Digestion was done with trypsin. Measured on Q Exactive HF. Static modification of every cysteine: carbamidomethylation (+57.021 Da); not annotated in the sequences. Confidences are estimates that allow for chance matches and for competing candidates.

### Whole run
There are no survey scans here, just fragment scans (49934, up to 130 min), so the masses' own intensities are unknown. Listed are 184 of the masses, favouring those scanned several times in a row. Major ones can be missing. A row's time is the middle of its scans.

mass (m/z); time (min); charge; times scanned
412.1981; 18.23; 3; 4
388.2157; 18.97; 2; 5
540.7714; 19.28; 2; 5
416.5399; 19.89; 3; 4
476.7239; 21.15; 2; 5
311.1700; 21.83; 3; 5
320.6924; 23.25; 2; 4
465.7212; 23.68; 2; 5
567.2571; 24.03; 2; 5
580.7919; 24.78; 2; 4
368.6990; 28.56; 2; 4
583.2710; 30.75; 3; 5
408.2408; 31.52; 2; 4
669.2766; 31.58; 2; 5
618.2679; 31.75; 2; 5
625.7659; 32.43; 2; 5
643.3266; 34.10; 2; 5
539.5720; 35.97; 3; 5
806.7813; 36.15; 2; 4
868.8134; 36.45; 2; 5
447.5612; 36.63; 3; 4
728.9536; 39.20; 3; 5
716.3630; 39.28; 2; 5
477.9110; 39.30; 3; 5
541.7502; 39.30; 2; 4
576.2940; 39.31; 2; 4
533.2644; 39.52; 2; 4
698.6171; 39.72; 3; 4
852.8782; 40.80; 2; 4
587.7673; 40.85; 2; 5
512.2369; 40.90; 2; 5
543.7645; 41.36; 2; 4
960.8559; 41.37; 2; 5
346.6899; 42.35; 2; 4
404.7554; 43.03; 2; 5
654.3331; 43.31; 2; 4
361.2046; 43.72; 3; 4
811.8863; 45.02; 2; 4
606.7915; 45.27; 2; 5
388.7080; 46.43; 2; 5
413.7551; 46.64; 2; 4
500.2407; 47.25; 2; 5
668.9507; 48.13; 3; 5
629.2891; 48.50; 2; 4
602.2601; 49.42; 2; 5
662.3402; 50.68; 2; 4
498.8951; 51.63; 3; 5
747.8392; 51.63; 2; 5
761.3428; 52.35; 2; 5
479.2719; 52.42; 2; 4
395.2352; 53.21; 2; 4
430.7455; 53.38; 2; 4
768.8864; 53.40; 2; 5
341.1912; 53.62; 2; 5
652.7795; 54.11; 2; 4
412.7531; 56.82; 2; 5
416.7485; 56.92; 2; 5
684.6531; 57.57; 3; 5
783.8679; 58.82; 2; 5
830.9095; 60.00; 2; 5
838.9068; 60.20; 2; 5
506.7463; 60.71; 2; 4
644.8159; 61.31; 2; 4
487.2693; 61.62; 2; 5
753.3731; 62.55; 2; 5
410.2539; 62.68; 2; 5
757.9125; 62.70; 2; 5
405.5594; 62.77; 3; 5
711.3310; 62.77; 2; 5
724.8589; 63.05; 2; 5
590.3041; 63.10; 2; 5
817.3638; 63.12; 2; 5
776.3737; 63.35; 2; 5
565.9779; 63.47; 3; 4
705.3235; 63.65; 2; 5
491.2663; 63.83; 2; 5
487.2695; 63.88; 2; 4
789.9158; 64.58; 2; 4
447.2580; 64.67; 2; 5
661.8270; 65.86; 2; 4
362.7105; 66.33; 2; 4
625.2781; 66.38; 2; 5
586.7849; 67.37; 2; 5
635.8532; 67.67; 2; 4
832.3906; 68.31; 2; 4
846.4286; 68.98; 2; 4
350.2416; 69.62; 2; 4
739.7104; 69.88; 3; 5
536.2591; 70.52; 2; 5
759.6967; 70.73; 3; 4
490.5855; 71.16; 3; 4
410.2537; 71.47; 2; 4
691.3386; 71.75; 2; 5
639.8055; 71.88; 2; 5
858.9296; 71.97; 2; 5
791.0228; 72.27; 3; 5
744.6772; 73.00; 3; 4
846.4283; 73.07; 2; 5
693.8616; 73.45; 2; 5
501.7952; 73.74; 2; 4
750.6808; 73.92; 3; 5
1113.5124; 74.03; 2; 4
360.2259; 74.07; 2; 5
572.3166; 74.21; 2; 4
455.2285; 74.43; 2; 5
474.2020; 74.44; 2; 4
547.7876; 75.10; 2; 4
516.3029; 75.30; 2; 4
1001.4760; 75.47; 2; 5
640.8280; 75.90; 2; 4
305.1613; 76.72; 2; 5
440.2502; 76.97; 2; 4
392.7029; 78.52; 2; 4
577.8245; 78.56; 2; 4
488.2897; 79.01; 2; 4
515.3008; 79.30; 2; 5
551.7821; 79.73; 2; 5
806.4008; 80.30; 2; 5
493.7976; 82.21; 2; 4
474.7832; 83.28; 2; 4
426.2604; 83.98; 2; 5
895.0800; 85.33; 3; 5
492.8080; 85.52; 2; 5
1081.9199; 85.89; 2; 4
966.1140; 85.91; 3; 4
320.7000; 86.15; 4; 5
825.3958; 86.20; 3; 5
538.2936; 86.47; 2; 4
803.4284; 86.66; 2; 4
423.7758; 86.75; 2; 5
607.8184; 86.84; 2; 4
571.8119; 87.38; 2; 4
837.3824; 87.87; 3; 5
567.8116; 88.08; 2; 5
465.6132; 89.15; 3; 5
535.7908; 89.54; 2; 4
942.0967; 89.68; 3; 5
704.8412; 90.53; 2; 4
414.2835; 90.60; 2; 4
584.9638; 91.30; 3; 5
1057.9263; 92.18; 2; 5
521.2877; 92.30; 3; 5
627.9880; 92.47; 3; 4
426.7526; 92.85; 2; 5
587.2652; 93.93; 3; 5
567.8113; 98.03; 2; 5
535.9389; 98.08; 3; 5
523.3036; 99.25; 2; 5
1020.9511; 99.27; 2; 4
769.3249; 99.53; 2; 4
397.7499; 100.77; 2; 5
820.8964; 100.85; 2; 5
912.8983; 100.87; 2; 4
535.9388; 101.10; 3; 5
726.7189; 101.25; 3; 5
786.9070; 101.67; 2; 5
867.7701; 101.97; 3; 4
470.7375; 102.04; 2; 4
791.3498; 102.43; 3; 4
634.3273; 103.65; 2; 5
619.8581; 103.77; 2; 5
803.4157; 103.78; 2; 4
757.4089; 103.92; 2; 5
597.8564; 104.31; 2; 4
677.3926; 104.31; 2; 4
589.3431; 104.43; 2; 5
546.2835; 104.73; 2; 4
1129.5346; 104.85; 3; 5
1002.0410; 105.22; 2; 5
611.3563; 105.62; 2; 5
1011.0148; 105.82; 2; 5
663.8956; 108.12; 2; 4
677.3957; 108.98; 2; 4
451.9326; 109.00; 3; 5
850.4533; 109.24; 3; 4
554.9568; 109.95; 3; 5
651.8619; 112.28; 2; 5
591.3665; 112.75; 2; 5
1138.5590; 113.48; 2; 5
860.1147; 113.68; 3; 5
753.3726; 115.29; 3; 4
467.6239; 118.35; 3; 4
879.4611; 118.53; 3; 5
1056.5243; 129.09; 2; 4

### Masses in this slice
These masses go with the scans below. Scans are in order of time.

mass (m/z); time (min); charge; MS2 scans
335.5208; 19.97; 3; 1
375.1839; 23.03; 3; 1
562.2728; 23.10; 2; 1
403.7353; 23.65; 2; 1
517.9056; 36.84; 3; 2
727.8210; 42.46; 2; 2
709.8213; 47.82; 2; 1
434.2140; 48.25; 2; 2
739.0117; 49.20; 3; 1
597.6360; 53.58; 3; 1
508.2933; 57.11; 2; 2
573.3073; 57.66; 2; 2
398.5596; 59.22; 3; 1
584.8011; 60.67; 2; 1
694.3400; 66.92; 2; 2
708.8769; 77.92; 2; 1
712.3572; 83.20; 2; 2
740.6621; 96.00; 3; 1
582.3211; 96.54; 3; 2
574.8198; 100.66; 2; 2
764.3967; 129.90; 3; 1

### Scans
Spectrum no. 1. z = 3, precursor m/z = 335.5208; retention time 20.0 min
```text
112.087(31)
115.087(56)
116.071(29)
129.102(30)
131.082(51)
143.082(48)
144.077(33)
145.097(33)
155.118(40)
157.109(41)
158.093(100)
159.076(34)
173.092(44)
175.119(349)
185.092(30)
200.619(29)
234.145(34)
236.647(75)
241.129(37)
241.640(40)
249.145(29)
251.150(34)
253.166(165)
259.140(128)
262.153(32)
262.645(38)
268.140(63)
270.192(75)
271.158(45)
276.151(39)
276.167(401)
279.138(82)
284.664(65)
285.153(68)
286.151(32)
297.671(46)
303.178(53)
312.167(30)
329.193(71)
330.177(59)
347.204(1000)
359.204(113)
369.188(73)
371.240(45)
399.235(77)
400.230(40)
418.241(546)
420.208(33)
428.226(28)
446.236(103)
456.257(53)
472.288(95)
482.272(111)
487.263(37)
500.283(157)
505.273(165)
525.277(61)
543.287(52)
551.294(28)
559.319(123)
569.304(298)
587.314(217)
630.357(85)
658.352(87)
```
Top hit: RTIESAATR [tentative, 45%]; RTISEAATR [doubtful, 25%]
The peaks leave doubt about the order of one residue pair.
Annotation for the leading candidate: 175.119 -> y1; 276.167 -> y2; 347.204 -> y3; 418.241 -> y4; 505.273 -> y5; 371.240 -> b3; 500.283 -> b4; 587.314 -> b5; 658.352 -> b6; 157.109 -> y1-H2O; 158.093 -> y1-NH3; 259.140 -> y2-NH3; 329.193 -> y3-H2O; 330.177 -> y3-NH3; 400.230 -> y4-H2O; 200.619 -> y4-H2O++; 487.263 -> y5-H2O; 241.129 -> b2-NH3; 482.272 -> b4-H2O; 241.640 -> b4-H2O++; 569.304 -> b5-H2O; 285.153 -> b5-H2O++; 472.288 -> a4; 559.319 -> a5; 630.357 -> a6; 115.087 -> AA-CO internal; 131.082 -> SA-CO internal; 143.082 -> AA internal; 145.097 -> AT-CO internal; 159.076 -> SA internal; 173.092 -> AT internal; 112.087 -> R-NH3 immonium

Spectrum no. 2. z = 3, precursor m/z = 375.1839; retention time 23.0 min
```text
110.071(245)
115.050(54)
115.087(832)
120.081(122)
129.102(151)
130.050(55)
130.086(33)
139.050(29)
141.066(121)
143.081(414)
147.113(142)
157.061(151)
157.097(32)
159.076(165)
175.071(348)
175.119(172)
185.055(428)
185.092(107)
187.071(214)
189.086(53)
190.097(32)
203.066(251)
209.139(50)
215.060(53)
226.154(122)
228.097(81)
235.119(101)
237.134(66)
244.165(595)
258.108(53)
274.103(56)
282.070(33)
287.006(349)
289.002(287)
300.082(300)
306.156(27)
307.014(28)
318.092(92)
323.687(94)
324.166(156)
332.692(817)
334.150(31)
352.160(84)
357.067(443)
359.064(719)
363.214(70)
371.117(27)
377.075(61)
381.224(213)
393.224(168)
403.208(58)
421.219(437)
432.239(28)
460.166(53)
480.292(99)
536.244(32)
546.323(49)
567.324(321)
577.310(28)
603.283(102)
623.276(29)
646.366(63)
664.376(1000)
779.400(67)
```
Top hit: AADSDPSVHPK [confident, 99%]
Annotation: 147.113 -> y1; 244.165 -> y2; 381.224 -> y3; 480.292 -> y4; 567.324 -> y5; 664.376 -> y6; 332.692 -> y6++; 779.400 -> y7; 143.081 -> b2; 258.108 -> b3; 460.166 -> b5; 129.102 -> y1-H2O; 130.086 -> y1-NH3; 226.154 -> y2-H2O; 363.214 -> y3-H2O; 646.366 -> y6-H2O; 323.687 -> y6-H2O++; 115.087 -> a2; 157.097 -> PS-CO internal; 159.076 -> AD-CO internal; 175.071 -> DS-CO internal; 185.055 -> DS-H2O internal; 185.092 -> PS internal; 187.071 -> AD internal; 203.066 -> DS internal; 209.139 -> VH-CO internal; 235.119 -> HP internal; 237.134 -> VH internal; 274.103 -> ADS internal; 300.082 -> DSD-H2O internal; 306.156 -> SVH-H2O internal; 318.092 -> DSD internal; 324.166 -> SVH internal; 421.219 -> PSVH internal; 110.071 -> H immonium

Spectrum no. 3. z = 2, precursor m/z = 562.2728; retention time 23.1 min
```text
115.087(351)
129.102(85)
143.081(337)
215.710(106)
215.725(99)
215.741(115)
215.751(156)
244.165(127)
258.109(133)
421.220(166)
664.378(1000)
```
The same neutral mass as scan 2, in a different charge state and at about the same time. The peaks in common include scan 2's b2, b3, y2 and y6.
Top hit: AADSDPSVHPK [fairly confident, 90%]
Annotation: 244.165 -> y2; 664.378 -> y6; 143.081 -> b2; 258.109 -> b3; 129.102 -> y1-H2O; 115.087 -> a2; 421.220 -> PSVH internal

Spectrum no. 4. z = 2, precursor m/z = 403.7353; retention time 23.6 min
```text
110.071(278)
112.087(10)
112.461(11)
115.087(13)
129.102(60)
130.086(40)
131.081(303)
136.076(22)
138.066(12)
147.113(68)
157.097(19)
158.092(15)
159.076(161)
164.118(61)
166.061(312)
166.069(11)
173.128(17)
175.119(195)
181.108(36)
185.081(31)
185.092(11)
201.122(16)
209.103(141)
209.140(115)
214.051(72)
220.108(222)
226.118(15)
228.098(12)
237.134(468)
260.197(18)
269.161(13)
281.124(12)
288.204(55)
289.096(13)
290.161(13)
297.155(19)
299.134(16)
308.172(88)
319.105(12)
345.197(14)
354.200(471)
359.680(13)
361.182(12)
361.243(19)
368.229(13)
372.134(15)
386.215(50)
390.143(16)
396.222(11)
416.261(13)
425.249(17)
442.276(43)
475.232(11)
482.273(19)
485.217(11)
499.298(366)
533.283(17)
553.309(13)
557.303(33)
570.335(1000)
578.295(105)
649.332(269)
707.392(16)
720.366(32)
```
Top hit: VHAGPAVR [confident, 99%]
Annotation: 175.119 -> y1; 442.276 -> y4; 499.298 -> y5; 570.335 -> y6; 707.392 -> y7; 354.200 -> y7++; 237.134 -> b2; 308.172 -> b3; 533.283 -> b6; 158.092 -> y1-NH3; 425.249 -> y4-NH3; 482.273 -> y5-NH3; 553.309 -> y6-NH3; 290.161 -> b3-H2O; 209.140 -> a2; 181.108 -> HA-CO internal; 209.103 -> HA internal; 226.118 -> AGP internal; 297.155 -> AGPA internal; 110.071 -> H immonium; 112.087 -> R-NH3 immonium

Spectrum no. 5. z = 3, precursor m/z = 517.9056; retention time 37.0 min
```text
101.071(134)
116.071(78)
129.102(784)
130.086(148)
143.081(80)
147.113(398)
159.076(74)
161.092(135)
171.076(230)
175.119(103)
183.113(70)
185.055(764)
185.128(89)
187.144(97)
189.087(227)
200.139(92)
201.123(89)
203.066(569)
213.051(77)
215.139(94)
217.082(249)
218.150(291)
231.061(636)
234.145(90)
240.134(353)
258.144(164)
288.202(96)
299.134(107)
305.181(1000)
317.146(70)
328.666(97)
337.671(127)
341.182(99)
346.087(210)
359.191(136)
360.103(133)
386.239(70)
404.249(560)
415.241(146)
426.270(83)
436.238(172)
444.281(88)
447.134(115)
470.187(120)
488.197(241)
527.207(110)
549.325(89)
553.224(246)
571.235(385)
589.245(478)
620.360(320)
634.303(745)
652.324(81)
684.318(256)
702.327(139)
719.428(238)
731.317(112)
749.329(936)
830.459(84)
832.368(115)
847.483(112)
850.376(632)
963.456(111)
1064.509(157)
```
Top hit: DDEKTITDDDVSAK [confident, 99%]
Annotation: 147.113 -> y1; 218.150 -> y2; 305.181 -> y3; 404.249 -> y4; 634.303 -> y6; 749.329 -> y7; 850.376 -> y8; 963.456 -> y9; 1064.509 -> y10; 231.061 -> b2; 360.103 -> b3; 488.197 -> b4; 589.245 -> b5; 702.327 -> b6; 129.102 -> y1-H2O; 130.086 -> y1-NH3; 200.139 -> y2-H2O; 201.123 -> y2-NH3; 386.239 -> y4-H2O; 731.317 -> y7-H2O; 832.368 -> y8-H2O; 652.324 -> y12-H2O++; 213.051 -> b2-H2O; 470.187 -> b4-H2O; 571.235 -> b5-H2O; 684.318 -> b6-H2O; 203.066 -> a2; 159.076 -> SA internal; 187.144 -> TI-CO internal; 189.087 -> TD-CO internal; 215.139 -> TI internal; 217.082 -> TD internal; 240.134 -> EK-H2O internal; 258.144 -> EK internal; 341.182 -> EKT-H2O internal; 346.087 -> DDD internal; 359.191 -> EKT internal; 444.281 -> KTIT internal; 447.134 -> TDDD internal

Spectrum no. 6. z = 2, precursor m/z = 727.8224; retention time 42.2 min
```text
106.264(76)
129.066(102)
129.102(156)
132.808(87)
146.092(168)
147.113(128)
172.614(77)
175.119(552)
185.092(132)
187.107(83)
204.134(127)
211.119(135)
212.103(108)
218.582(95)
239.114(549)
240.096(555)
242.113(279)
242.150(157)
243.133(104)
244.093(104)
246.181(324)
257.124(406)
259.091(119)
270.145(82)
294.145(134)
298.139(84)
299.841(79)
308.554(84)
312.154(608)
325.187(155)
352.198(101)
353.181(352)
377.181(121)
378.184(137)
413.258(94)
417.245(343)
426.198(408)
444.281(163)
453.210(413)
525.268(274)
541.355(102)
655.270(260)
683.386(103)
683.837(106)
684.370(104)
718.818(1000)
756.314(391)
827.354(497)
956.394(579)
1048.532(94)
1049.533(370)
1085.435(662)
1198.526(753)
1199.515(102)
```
Top hit: QQIEEATSDYDR [confident, 99%]
Annotation: 175.119 -> y1; 453.210 -> y3; 655.270 -> y5; 756.314 -> y6; 827.354 -> y7; 956.394 -> y8; 1085.435 -> y9; 1198.526 -> y10; 257.124 -> b2; 239.114 -> b2-H2O; 240.096 -> b2-NH3; 352.198 -> b3-H2O; 353.181 -> b3-NH3; 718.818 -> prec-H2O++; 242.150 -> QI internal; 243.133 -> IE internal; 259.091 -> EE internal

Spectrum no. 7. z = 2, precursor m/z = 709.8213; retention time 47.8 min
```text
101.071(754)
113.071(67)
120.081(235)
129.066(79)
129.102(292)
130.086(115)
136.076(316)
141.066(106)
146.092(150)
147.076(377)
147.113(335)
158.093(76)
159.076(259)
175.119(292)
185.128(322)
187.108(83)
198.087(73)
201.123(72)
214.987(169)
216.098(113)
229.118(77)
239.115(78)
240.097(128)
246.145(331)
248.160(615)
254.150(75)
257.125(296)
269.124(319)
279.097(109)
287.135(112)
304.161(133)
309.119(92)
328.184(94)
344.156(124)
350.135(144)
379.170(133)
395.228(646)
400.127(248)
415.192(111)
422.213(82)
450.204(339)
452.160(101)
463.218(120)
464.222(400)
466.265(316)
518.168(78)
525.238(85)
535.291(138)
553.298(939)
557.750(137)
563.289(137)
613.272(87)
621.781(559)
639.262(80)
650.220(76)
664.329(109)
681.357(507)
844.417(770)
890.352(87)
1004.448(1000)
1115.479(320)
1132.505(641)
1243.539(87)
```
Top hit: ASQQCYQSAFTK [confident, 99%]
Annotation: 147.113 -> y1; 248.160 -> y2; 395.228 -> y3; 466.265 -> y4; 553.298 -> y5; 681.357 -> y6; 844.417 -> y7; 1004.448 -> y8; 1132.505 -> y9; 159.076 -> b2; 287.135 -> b3; 415.192 -> b4; 129.102 -> y1-H2O; 130.086 -> y1-NH3; 535.291 -> y5-H2O; 664.329 -> y6-NH3; 1115.479 -> y9-NH3; 557.750 -> y9-H2O++; 1243.539 -> y10-NH3; 621.781 -> y10-H2O++; 141.066 -> b2-H2O; 269.124 -> b3-H2O; 198.087 -> SQ-H2O internal; 216.098 -> SQ internal; 257.125 -> QQ internal; 344.156 -> SQQ internal; 452.160 -> QCY internal; 101.071 -> Q immonium; 120.081 -> F immonium; 136.076 -> Y immonium

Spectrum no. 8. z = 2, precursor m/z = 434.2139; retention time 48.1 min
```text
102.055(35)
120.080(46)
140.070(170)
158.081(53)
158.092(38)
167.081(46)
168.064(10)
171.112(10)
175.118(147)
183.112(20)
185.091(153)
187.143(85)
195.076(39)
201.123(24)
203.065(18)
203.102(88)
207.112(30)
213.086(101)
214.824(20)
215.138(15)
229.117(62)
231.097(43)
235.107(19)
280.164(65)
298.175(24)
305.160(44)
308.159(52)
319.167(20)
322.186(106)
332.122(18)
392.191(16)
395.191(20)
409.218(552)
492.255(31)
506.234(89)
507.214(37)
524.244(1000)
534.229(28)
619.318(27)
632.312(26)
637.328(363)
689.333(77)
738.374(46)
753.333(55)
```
Top hit: ETIDSFR [confident, 99%]
Annotation: 175.118 -> y1; 322.186 -> y2; 409.218 -> y3; 524.244 -> y4; 637.328 -> y5; 319.167 -> y5++; 738.374 -> y6; 231.097 -> b2; 158.092 -> y1-NH3; 305.160 -> y2-NH3; 392.191 -> y3-NH3; 506.234 -> y4-H2O; 507.214 -> y4-NH3; 619.318 -> y5-H2O; 213.086 -> b2-H2O; 102.055 -> a1; 203.102 -> a2; 187.143 -> TI-CO internal; 201.123 -> ID-CO internal; 203.065 -> DS internal; 207.112 -> SF-CO internal; 215.138 -> TI internal; 229.117 -> ID internal; 235.107 -> SF internal; 120.080 -> F immonium

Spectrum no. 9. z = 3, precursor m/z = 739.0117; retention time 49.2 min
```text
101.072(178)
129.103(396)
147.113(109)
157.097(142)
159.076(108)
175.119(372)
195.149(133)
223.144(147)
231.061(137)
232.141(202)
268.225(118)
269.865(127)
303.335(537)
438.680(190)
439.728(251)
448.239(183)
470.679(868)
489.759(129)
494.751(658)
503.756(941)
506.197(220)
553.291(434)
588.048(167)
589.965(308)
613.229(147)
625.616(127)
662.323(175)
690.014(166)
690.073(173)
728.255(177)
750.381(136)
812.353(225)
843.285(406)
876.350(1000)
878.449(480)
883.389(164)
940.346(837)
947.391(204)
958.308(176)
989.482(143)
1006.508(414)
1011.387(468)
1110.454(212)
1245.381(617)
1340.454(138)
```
Top hit: QALSHAAAGAQVVAPSDM(+15.99)M(+15.99)DGR [fairly confident, 90%]
Annotation: 175.119 -> y1; 232.141 -> y2; 940.346 -> y8; 470.679 -> y8++; 1011.387 -> y9; 506.197 -> y9++; 1110.454 -> y10; 878.449 -> b10; 439.728 -> b10++; 1006.508 -> b11; 503.756 -> b11++; 553.291 -> b12++; 876.350 -> y8-CH4SO; 438.680 -> y8-CH4SO++; 947.391 -> y9-CH4SO; 662.323 -> b7-NH3; 989.482 -> b11-NH3; 494.751 -> b11-H2O++; 101.072 -> a1

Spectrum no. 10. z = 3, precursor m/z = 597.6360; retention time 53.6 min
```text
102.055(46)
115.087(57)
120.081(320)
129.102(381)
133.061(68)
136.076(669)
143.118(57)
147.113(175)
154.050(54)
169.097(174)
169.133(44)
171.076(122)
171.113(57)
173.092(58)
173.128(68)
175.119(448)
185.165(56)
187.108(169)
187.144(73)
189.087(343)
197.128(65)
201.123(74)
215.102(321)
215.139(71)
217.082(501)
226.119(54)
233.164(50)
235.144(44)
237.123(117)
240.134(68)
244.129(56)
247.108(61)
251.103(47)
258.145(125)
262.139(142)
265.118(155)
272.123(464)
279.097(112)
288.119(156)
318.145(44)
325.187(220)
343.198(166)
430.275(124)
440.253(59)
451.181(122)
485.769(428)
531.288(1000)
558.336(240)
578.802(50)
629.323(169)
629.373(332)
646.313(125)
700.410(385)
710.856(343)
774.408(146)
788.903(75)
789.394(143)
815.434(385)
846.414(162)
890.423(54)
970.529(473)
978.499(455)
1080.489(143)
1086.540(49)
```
Top hit: VDGVYTADPVKDPSATR [confident, 99%]
Annotation: 175.119 -> y1; 531.288 -> y5; 646.313 -> y6; 774.408 -> y7; 970.529 -> y9; 485.769 -> y9++; 578.802 -> y11++; 629.323 -> y12++; 710.856 -> y13++; 788.903 -> y15++; 846.414 -> y16++; 215.102 -> b2; 272.123 -> b3; 187.108 -> a2; 244.129 -> a3; 169.133 -> PV-CO internal; 173.092 -> TA internal; 197.128 -> PV internal; 237.123 -> YT-CO internal; 247.108 -> YT-H2O internal; 265.118 -> YT internal; 288.119 -> TAD internal; 343.198 -> VKD internal; 440.253 -> DPVK internal; 451.181 -> YTAD internal; 136.076 -> Y immonium

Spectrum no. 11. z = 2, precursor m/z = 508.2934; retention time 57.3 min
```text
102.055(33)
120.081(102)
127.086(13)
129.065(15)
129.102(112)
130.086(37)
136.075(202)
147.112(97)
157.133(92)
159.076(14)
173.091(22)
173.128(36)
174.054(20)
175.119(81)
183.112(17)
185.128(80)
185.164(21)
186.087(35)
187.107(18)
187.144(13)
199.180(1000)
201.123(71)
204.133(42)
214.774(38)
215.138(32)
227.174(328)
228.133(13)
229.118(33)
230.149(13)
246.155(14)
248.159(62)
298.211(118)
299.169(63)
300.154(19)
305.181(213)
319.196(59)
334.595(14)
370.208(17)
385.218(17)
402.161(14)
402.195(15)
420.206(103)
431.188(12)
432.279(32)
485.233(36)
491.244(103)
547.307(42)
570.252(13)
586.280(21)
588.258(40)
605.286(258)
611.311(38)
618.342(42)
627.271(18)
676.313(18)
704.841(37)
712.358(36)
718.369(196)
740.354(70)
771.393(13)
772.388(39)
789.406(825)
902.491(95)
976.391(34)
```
Top hit: LIALNADTGK [confident, 99%]
Annotation: 147.112 -> y1; 204.133 -> y2; 305.181 -> y3; 420.206 -> y4; 491.244 -> y5; 605.286 -> y6; 718.369 -> y7; 789.406 -> y8; 902.491 -> y9; 227.174 -> b2; 298.211 -> b3; 129.102 -> y1-H2O; 130.086 -> y1-NH3; 187.107 -> y2-NH3; 402.195 -> y4-H2O; 588.258 -> y6-NH3; 771.393 -> y8-H2O; 199.180 -> a2; 157.133 -> IA-CO internal; 159.076 -> TG internal; 185.128 -> IA internal; 186.087 -> NA internal; 228.133 -> LN internal; 299.169 -> ALN internal; 370.208 -> ALNA internal; 402.161 -> NADT internal
Probable second peptide in the scan: IDRPEEYADIATK [z=3] - 229.118 -> b2; 248.159 -> y2; 319.196 -> y3; 385.218 -> b3; 432.279 -> y4; 547.307 -> y5; 611.311 -> b5; 618.342 -> y6; 740.354 -> b6

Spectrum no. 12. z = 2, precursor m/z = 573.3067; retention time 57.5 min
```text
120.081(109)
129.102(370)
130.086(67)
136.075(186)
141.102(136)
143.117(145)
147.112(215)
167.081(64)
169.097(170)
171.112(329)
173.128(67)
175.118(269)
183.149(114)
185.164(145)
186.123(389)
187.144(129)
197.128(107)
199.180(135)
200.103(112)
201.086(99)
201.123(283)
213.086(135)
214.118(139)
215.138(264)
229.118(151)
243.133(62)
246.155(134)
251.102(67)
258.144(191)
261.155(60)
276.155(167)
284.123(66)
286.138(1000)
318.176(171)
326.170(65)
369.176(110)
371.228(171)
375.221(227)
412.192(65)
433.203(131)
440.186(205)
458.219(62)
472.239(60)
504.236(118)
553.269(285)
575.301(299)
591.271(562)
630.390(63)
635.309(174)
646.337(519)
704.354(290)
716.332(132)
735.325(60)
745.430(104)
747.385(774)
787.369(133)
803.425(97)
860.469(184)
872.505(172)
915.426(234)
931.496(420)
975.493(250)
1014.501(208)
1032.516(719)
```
Top hit: IGDLTAAEVEK [confident, 99%]
Annotation: 147.112 -> y1; 276.155 -> y2; 375.221 -> y3; 575.301 -> y5; 646.337 -> y6; 747.385 -> y7; 860.469 -> y8; 975.493 -> y9; 1032.516 -> y10; 171.112 -> b2; 286.138 -> b3; 129.102 -> y1-H2O; 130.086 -> y1-NH3; 1014.501 -> y10-H2O; 143.117 -> a2; 258.144 -> a3; 187.144 -> LT-CO internal; 197.128 -> LT-H2O internal; 201.086 -> AE internal; 201.123 -> DL-CO internal; 215.138 -> LT internal; 229.118 -> DL internal
Probable second peptide in the scan: SSQHIYAQVISADGNK [z=3] - 261.155 -> y2; 318.176 -> y3; 433.203 -> y4; 440.186 -> b4; 504.236 -> y5; 553.269 -> b5; 591.271 -> y6; 704.354 -> y7; 716.332 -> b6; 787.369 -> b7; 803.425 -> y8; 915.426 -> b8

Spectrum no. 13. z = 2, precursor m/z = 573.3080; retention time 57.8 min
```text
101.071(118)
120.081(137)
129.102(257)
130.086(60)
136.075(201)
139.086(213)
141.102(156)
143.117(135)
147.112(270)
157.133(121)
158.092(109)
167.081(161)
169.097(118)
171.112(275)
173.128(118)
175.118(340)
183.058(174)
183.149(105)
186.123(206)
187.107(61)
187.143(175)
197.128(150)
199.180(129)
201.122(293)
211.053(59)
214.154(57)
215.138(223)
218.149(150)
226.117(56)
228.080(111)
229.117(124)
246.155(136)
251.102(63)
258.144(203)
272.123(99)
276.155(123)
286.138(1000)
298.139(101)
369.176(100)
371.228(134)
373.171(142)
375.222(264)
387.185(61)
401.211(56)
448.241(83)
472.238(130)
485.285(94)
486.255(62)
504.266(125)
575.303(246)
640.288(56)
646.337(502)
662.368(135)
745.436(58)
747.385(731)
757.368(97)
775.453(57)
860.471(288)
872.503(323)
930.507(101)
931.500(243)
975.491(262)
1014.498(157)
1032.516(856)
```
Same precursor as scan 12 and at about the same time. Recurring here: scan 12's y2, y3, y5, y6, y7, y8, y9 and y10.
Top hit: IGDLTAAEVEK [confident, 99%]
Annotation: 147.112 -> y1; 276.155 -> y2; 375.222 -> y3; 504.266 -> y4; 575.303 -> y5; 646.337 -> y6; 747.385 -> y7; 860.471 -> y8; 975.491 -> y9; 1032.516 -> y10; 171.112 -> b2; 286.138 -> b3; 129.102 -> y1-H2O; 130.086 -> y1-NH3; 486.255 -> y4-H2O; 1014.498 -> y10-H2O; 143.117 -> a2; 258.144 -> a3; 187.143 -> LT-CO internal; 197.128 -> LT-H2O internal; 201.122 -> DL-CO internal; 215.138 -> LT internal; 229.117 -> DL internal; 272.123 -> AAE internal; 373.171 -> TAAE internal; 387.185 -> GDLT internal

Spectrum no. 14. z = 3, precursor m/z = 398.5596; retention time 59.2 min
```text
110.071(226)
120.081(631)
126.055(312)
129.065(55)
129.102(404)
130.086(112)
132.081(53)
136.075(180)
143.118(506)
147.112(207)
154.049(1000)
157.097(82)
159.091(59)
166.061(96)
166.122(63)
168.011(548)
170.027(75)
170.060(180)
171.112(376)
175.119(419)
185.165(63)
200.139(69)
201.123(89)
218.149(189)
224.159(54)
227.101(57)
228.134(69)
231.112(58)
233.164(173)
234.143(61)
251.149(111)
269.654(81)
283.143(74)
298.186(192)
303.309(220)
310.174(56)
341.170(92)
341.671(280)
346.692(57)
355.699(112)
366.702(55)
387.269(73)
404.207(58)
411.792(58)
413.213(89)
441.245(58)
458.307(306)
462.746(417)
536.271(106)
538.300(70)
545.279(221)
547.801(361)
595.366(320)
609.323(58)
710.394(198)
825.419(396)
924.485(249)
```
Top hit: VGIVDDHAIVR [confident, 99%]
Annotation: 175.119 -> y1; 387.269 -> y3; 458.307 -> y4; 595.366 -> y5; 298.186 -> y5++; 710.394 -> y6; 355.699 -> y6++; 825.419 -> y7; 413.213 -> y7++; 924.485 -> y8; 462.746 -> y8++; 547.801 -> y10++; 157.097 -> b2; 404.207 -> b8++; 346.692 -> y6-H2O++; 129.102 -> a2; 110.071 -> H immonium

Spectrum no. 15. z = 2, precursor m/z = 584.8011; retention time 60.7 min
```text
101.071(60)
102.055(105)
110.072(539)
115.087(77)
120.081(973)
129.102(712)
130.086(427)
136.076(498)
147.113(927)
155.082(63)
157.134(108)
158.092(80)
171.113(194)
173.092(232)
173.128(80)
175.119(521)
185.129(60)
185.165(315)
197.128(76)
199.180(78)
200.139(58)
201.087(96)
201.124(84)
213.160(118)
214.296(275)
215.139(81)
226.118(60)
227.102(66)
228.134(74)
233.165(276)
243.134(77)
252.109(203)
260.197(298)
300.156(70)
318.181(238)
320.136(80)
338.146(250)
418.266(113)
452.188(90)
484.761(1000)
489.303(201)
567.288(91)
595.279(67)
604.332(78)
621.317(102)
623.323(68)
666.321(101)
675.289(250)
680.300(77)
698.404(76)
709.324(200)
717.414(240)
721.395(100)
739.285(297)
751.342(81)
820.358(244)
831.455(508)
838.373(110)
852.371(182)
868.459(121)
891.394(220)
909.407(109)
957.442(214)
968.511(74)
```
Top hit: AEHNLDASAIK [confident, 99%]
Annotation: 147.113 -> y1; 260.197 -> y2; 418.266 -> y4; 489.303 -> y5; 604.332 -> y6; 717.414 -> y7; 831.455 -> y8; 968.511 -> y9; 484.761 -> y9++; 201.087 -> b2; 338.146 -> b3; 452.188 -> b4; 680.300 -> b6; 751.342 -> b7; 838.373 -> b8; 909.407 -> b9; 129.102 -> y1-H2O; 130.086 -> y1-NH3; 320.136 -> b3-H2O; 820.358 -> b8-H2O; 891.394 -> b9-H2O; 173.092 -> a2; 157.134 -> AI-CO internal; 185.129 -> AI internal; 200.139 -> NL-CO internal; 228.134 -> NL internal; 252.109 -> HN internal; 300.156 -> LDA internal; 102.055 -> E immonium; 110.072 -> H immonium

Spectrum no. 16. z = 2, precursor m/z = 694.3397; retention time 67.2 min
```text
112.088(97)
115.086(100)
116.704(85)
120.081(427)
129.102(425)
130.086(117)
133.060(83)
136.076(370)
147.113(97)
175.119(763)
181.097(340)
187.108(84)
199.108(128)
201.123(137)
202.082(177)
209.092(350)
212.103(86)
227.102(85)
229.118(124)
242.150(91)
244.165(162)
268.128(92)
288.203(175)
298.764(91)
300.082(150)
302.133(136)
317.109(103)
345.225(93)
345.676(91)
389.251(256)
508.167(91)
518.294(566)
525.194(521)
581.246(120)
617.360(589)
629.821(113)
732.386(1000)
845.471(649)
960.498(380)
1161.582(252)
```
Top hit: EPSNDLDVETLR [confident, 99%]
Annotation: 175.119 -> y1; 288.203 -> y2; 389.251 -> y3; 518.294 -> y4; 617.360 -> y5; 732.386 -> y6; 845.471 -> y7; 960.498 -> y8; 1161.582 -> y10; 629.821 -> y11++; 227.102 -> b2; 209.092 -> b2-H2O; 525.194 -> b5-H2O; 199.108 -> a2; 201.123 -> DL-CO internal; 202.082 -> SN internal; 229.118 -> DL internal; 317.109 -> SND internal; 112.088 -> R-NH3 immonium

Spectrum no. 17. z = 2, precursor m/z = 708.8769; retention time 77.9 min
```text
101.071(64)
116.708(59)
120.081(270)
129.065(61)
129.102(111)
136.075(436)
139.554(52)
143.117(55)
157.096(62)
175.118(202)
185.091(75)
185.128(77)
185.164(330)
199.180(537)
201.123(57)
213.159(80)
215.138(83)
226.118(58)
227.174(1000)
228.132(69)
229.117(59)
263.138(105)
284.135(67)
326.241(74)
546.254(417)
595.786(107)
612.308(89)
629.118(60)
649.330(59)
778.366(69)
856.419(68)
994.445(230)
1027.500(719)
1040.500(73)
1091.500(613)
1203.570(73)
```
Top hit: ILVPSEEVVEM(+15.99)R [leaning, 70%]
Annotation: 175.118 -> y1; 649.330 -> y5; 778.366 -> y6; 994.445 -> y8; 1091.500 -> y9; 546.254 -> y9++; 595.786 -> y10++; 227.174 -> b2; 326.241 -> b3; 1027.500 -> y9-CH4SO; 199.180 -> a2; 157.096 -> PS-CO internal; 185.091 -> PS internal; 185.164 -> LV-CO internal; 201.123 -> EV-CO internal; 213.159 -> LV internal; 229.117 -> EV internal

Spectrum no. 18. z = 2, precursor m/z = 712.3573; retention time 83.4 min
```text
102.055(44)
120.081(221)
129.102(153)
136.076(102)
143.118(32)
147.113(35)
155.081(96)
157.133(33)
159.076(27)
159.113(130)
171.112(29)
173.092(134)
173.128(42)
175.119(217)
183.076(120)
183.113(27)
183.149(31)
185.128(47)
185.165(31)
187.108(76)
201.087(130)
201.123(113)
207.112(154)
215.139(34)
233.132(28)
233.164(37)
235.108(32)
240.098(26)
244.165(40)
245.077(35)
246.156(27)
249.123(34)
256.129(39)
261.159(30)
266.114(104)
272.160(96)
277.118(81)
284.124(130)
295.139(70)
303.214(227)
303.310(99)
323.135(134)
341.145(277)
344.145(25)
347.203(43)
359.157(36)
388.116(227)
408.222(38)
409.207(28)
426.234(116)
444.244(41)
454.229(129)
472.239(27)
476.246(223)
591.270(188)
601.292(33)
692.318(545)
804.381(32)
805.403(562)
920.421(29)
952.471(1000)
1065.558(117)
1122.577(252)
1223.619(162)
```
Top hit: EATGLFLTDETAR [tentative, 50%]; EATGIFLTDETAR [tentative, 50%]
I/L variants: identical fragment masses.
Annotation for the leading candidate: 175.119 -> y1; 246.156 -> y2; 347.203 -> y3; 476.246 -> y4; 591.270 -> y5; 692.318 -> y6; 805.403 -> y7; 952.471 -> y8; 1065.558 -> y9; 1122.577 -> y10; 1223.619 -> y11; 201.087 -> b2; 359.157 -> b4; 472.239 -> b5; 183.076 -> b2-H2O; 284.124 -> b3-H2O; 341.145 -> b4-H2O; 454.229 -> b5-H2O; 601.292 -> b6-H2O; 102.055 -> a1; 173.092 -> a2; 444.244 -> a5; 143.118 -> GL-CO internal; 159.076 -> TG internal; 171.112 -> GL internal; 215.139 -> LT internal; 233.164 -> LF-CO internal; 245.077 -> DE internal; 261.159 -> LF internal; 272.160 -> TGL internal; 120.081 -> F immonium

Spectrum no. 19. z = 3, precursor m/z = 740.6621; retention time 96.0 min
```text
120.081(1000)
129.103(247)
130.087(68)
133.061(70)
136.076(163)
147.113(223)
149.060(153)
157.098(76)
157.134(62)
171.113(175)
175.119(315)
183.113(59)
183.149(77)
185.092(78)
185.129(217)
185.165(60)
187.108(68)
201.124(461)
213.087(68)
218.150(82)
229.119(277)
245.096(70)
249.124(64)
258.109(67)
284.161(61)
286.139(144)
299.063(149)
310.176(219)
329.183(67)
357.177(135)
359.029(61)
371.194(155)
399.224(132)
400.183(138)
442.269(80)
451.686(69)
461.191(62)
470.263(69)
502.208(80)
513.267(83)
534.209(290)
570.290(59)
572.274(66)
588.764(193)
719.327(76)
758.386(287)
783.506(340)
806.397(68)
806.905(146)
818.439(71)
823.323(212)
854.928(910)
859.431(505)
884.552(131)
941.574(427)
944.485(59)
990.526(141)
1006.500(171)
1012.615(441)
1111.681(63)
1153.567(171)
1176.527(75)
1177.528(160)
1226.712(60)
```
Top hit: TPEGEHGDPM(+15.99)FFTSSYVFR [fairly confident, 90%]
Annotation: 175.119 -> y1; 758.386 -> y6; 859.431 -> y7; 1006.500 -> y8; 1153.567 -> y9; 823.323 -> b8; 534.209 -> b10++; 451.686 -> b9-H2O++; 171.113 -> a2; 719.327 -> prec-CH4SO+++; 120.081 -> F immonium; 136.076 -> Y immonium
Probable second peptide in the scan: LAADVAGTPTIILAR [z=2] - 185.129 -> b2; 371.194 -> b4; 470.263 -> b5; 783.506 -> y7; 884.552 -> y8; 941.574 -> y9; 1012.615 -> y10; 1111.681 -> y11; 1226.712 -> y12

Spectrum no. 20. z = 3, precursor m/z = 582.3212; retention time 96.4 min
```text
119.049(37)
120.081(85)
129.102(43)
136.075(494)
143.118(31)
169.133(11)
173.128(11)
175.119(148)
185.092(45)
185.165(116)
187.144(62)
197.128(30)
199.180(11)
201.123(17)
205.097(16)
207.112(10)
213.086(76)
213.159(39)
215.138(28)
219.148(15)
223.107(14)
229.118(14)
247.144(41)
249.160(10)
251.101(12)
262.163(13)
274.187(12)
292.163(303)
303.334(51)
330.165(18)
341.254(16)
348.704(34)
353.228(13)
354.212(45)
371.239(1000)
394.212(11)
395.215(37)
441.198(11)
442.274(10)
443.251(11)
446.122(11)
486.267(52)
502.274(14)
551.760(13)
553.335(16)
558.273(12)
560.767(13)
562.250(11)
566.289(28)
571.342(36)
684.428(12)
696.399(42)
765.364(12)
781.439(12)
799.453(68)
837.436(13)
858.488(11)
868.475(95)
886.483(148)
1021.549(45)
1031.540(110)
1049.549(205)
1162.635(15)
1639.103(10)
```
Top hit: KLVETLDSYIPDPVR [confident, 99%]
Annotation: 175.119 -> y1; 274.187 -> y2; 371.239 -> y3; 486.267 -> y4; 292.163 -> y5++; 696.399 -> y6; 348.704 -> y6++; 341.254 -> b3; 571.342 -> b5; 684.428 -> b6; 799.453 -> b7; 886.483 -> b8; 1049.549 -> b9; 1162.635 -> b10; 353.228 -> y3-H2O; 354.212 -> y3-NH3; 566.289 -> y5-NH3; 553.335 -> b5-H2O; 781.439 -> b7-H2O; 868.475 -> b8-H2O; 1031.540 -> b9-H2O; 858.488 -> a8; 1021.549 -> a9; 169.133 -> PV-CO internal; 185.092 -> PD-CO internal; 185.165 -> LV-CO internal; 187.144 -> TL-CO internal; 197.128 -> PV internal; 201.123 -> VE-CO internal; 213.086 -> PD internal; 213.159 -> LV internal; 215.138 -> TL internal; 223.107 -> SY-CO internal; 229.118 -> VE internal; 251.101 -> SY internal; 330.165 -> VET internal; 443.251 -> LVET internal; 136.075 -> Y immonium

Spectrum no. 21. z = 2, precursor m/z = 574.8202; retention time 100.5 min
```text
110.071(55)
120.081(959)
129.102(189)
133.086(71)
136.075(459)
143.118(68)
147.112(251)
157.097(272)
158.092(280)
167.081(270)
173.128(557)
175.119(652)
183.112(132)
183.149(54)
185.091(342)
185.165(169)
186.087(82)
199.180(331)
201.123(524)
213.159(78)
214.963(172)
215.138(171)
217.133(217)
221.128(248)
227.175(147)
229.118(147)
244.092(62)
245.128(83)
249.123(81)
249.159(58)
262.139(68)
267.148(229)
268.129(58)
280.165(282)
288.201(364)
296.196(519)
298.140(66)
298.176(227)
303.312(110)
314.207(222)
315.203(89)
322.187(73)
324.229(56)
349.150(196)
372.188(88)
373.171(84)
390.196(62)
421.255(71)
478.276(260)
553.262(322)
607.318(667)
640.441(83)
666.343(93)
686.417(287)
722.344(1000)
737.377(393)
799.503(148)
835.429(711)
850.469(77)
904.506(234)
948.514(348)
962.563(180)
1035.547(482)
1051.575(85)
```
Top hit: LSLLDEGVFR [confident, 99%]
Annotation: 175.119 -> y1; 322.187 -> y2; 421.255 -> y3; 478.276 -> y4; 607.318 -> y5; 722.344 -> y6; 835.429 -> y7; 948.514 -> y8; 1035.547 -> y9; 201.123 -> b2; 314.207 -> b3; 158.092 -> y1-NH3; 183.112 -> b2-H2O; 296.196 -> b3-H2O; 173.128 -> a2; 129.102 -> GV-CO internal; 157.097 -> GV internal; 199.180 -> LL-CO internal; 227.175 -> LL internal; 229.118 -> LD internal; 120.081 -> F immonium

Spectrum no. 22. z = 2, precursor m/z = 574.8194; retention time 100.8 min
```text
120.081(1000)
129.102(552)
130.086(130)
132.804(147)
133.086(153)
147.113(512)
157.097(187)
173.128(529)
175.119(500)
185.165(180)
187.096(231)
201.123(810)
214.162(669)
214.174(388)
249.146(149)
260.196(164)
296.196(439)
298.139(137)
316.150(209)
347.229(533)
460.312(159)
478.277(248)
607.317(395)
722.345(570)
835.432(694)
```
Same precursor as scan 21 and at about the same time. Recurring here: scan 21's b2, y1, y4, y5, y6 and y7.
Top hit: LSLLDEGVFR [confident, 99%]
Annotation: 175.119 -> y1; 478.277 -> y4; 607.317 -> y5; 722.345 -> y6; 835.432 -> y7; 201.123 -> b2; 296.196 -> b3-H2O; 173.128 -> a2; 129.102 -> GV-CO internal; 157.097 -> GV internal; 120.081 -> F immonium

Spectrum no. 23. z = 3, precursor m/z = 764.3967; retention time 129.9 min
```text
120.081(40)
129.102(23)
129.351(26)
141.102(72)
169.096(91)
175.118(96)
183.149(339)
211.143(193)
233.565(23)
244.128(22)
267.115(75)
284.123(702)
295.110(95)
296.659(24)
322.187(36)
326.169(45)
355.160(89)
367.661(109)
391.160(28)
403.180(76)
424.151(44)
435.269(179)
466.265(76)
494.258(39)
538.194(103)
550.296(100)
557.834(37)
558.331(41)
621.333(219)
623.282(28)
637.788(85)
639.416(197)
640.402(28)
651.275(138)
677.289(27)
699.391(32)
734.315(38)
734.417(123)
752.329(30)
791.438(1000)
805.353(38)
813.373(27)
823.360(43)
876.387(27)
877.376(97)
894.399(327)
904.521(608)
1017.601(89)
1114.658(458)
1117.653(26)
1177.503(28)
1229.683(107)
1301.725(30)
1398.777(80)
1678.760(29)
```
Top hit: M(+15.99)FENITAAPADPILGLADLFR [confident, 99%]
Annotation: 175.118 -> y1; 322.187 -> y2; 435.269 -> y3; 550.296 -> y4; 621.333 -> y5; 734.417 -> y6; 791.438 -> y7; 904.521 -> y8; 1017.601 -> y9; 1114.658 -> y10; 557.834 -> y10++; 1229.683 -> y11; 699.391 -> y13++; 295.110 -> b2; 424.151 -> b3; 538.194 -> b4; 651.275 -> b5; 752.329 -> b6; 823.360 -> b7; 894.399 -> b8; 734.315 -> b6-H2O; 805.353 -> b7-H2O; 876.387 -> b8-H2O; 877.376 -> b8-NH3; 267.115 -> a2; 623.282 -> a5; 141.102 -> AP-CO internal; 169.096 -> AP internal; 183.149 -> PI-CO internal; 211.143 -> PI internal; 244.128 -> TAA internal; 284.123 -> PAD internal; 326.169 -> DPI internal; 355.160 -> APAD internal; 391.160 -> FEN internal; 494.258 -> PADPI internal; 120.081 -> F immonium; 558.331 -> y10++ 13C

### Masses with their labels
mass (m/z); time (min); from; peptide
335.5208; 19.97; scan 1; RTIESAATR (only a guess)
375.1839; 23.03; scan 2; AADSDPSVHPK
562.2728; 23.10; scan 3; AADSDPSVHPK
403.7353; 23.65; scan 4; VHAGPAVR
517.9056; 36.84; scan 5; DDEKTITDDDVSAK
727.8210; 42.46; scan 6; QQIEEATSDYDR
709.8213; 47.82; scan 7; ASQQCYQSAFTK
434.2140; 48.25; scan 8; ETIDSFR
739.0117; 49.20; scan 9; QALSHAAAGAQVVAPSDM(+15.99)M(+15.99)DGR
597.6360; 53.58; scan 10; VDGVYTADPVKDPSATR
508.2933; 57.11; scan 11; LIALNADTGK
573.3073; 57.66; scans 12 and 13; IGDLTAAEVEK
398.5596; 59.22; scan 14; VGIVDDHAIVR
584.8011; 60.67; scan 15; AEHNLDASAIK
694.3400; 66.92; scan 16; EPSNDLDVETLR
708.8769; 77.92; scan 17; ILVPSEEVVEM(+15.99)R (uncertain)
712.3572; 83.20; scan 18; EATGLFLTDETAR (I or L uncertain)
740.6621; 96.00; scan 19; TPEGEHGDPM(+15.99)FFTSSYVFR
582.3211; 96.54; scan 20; KLVETLDSYIPDPVR
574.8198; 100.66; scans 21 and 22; LSLLDEGVFR
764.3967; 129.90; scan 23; M(+15.99)FENITAAPADPILGLADLFR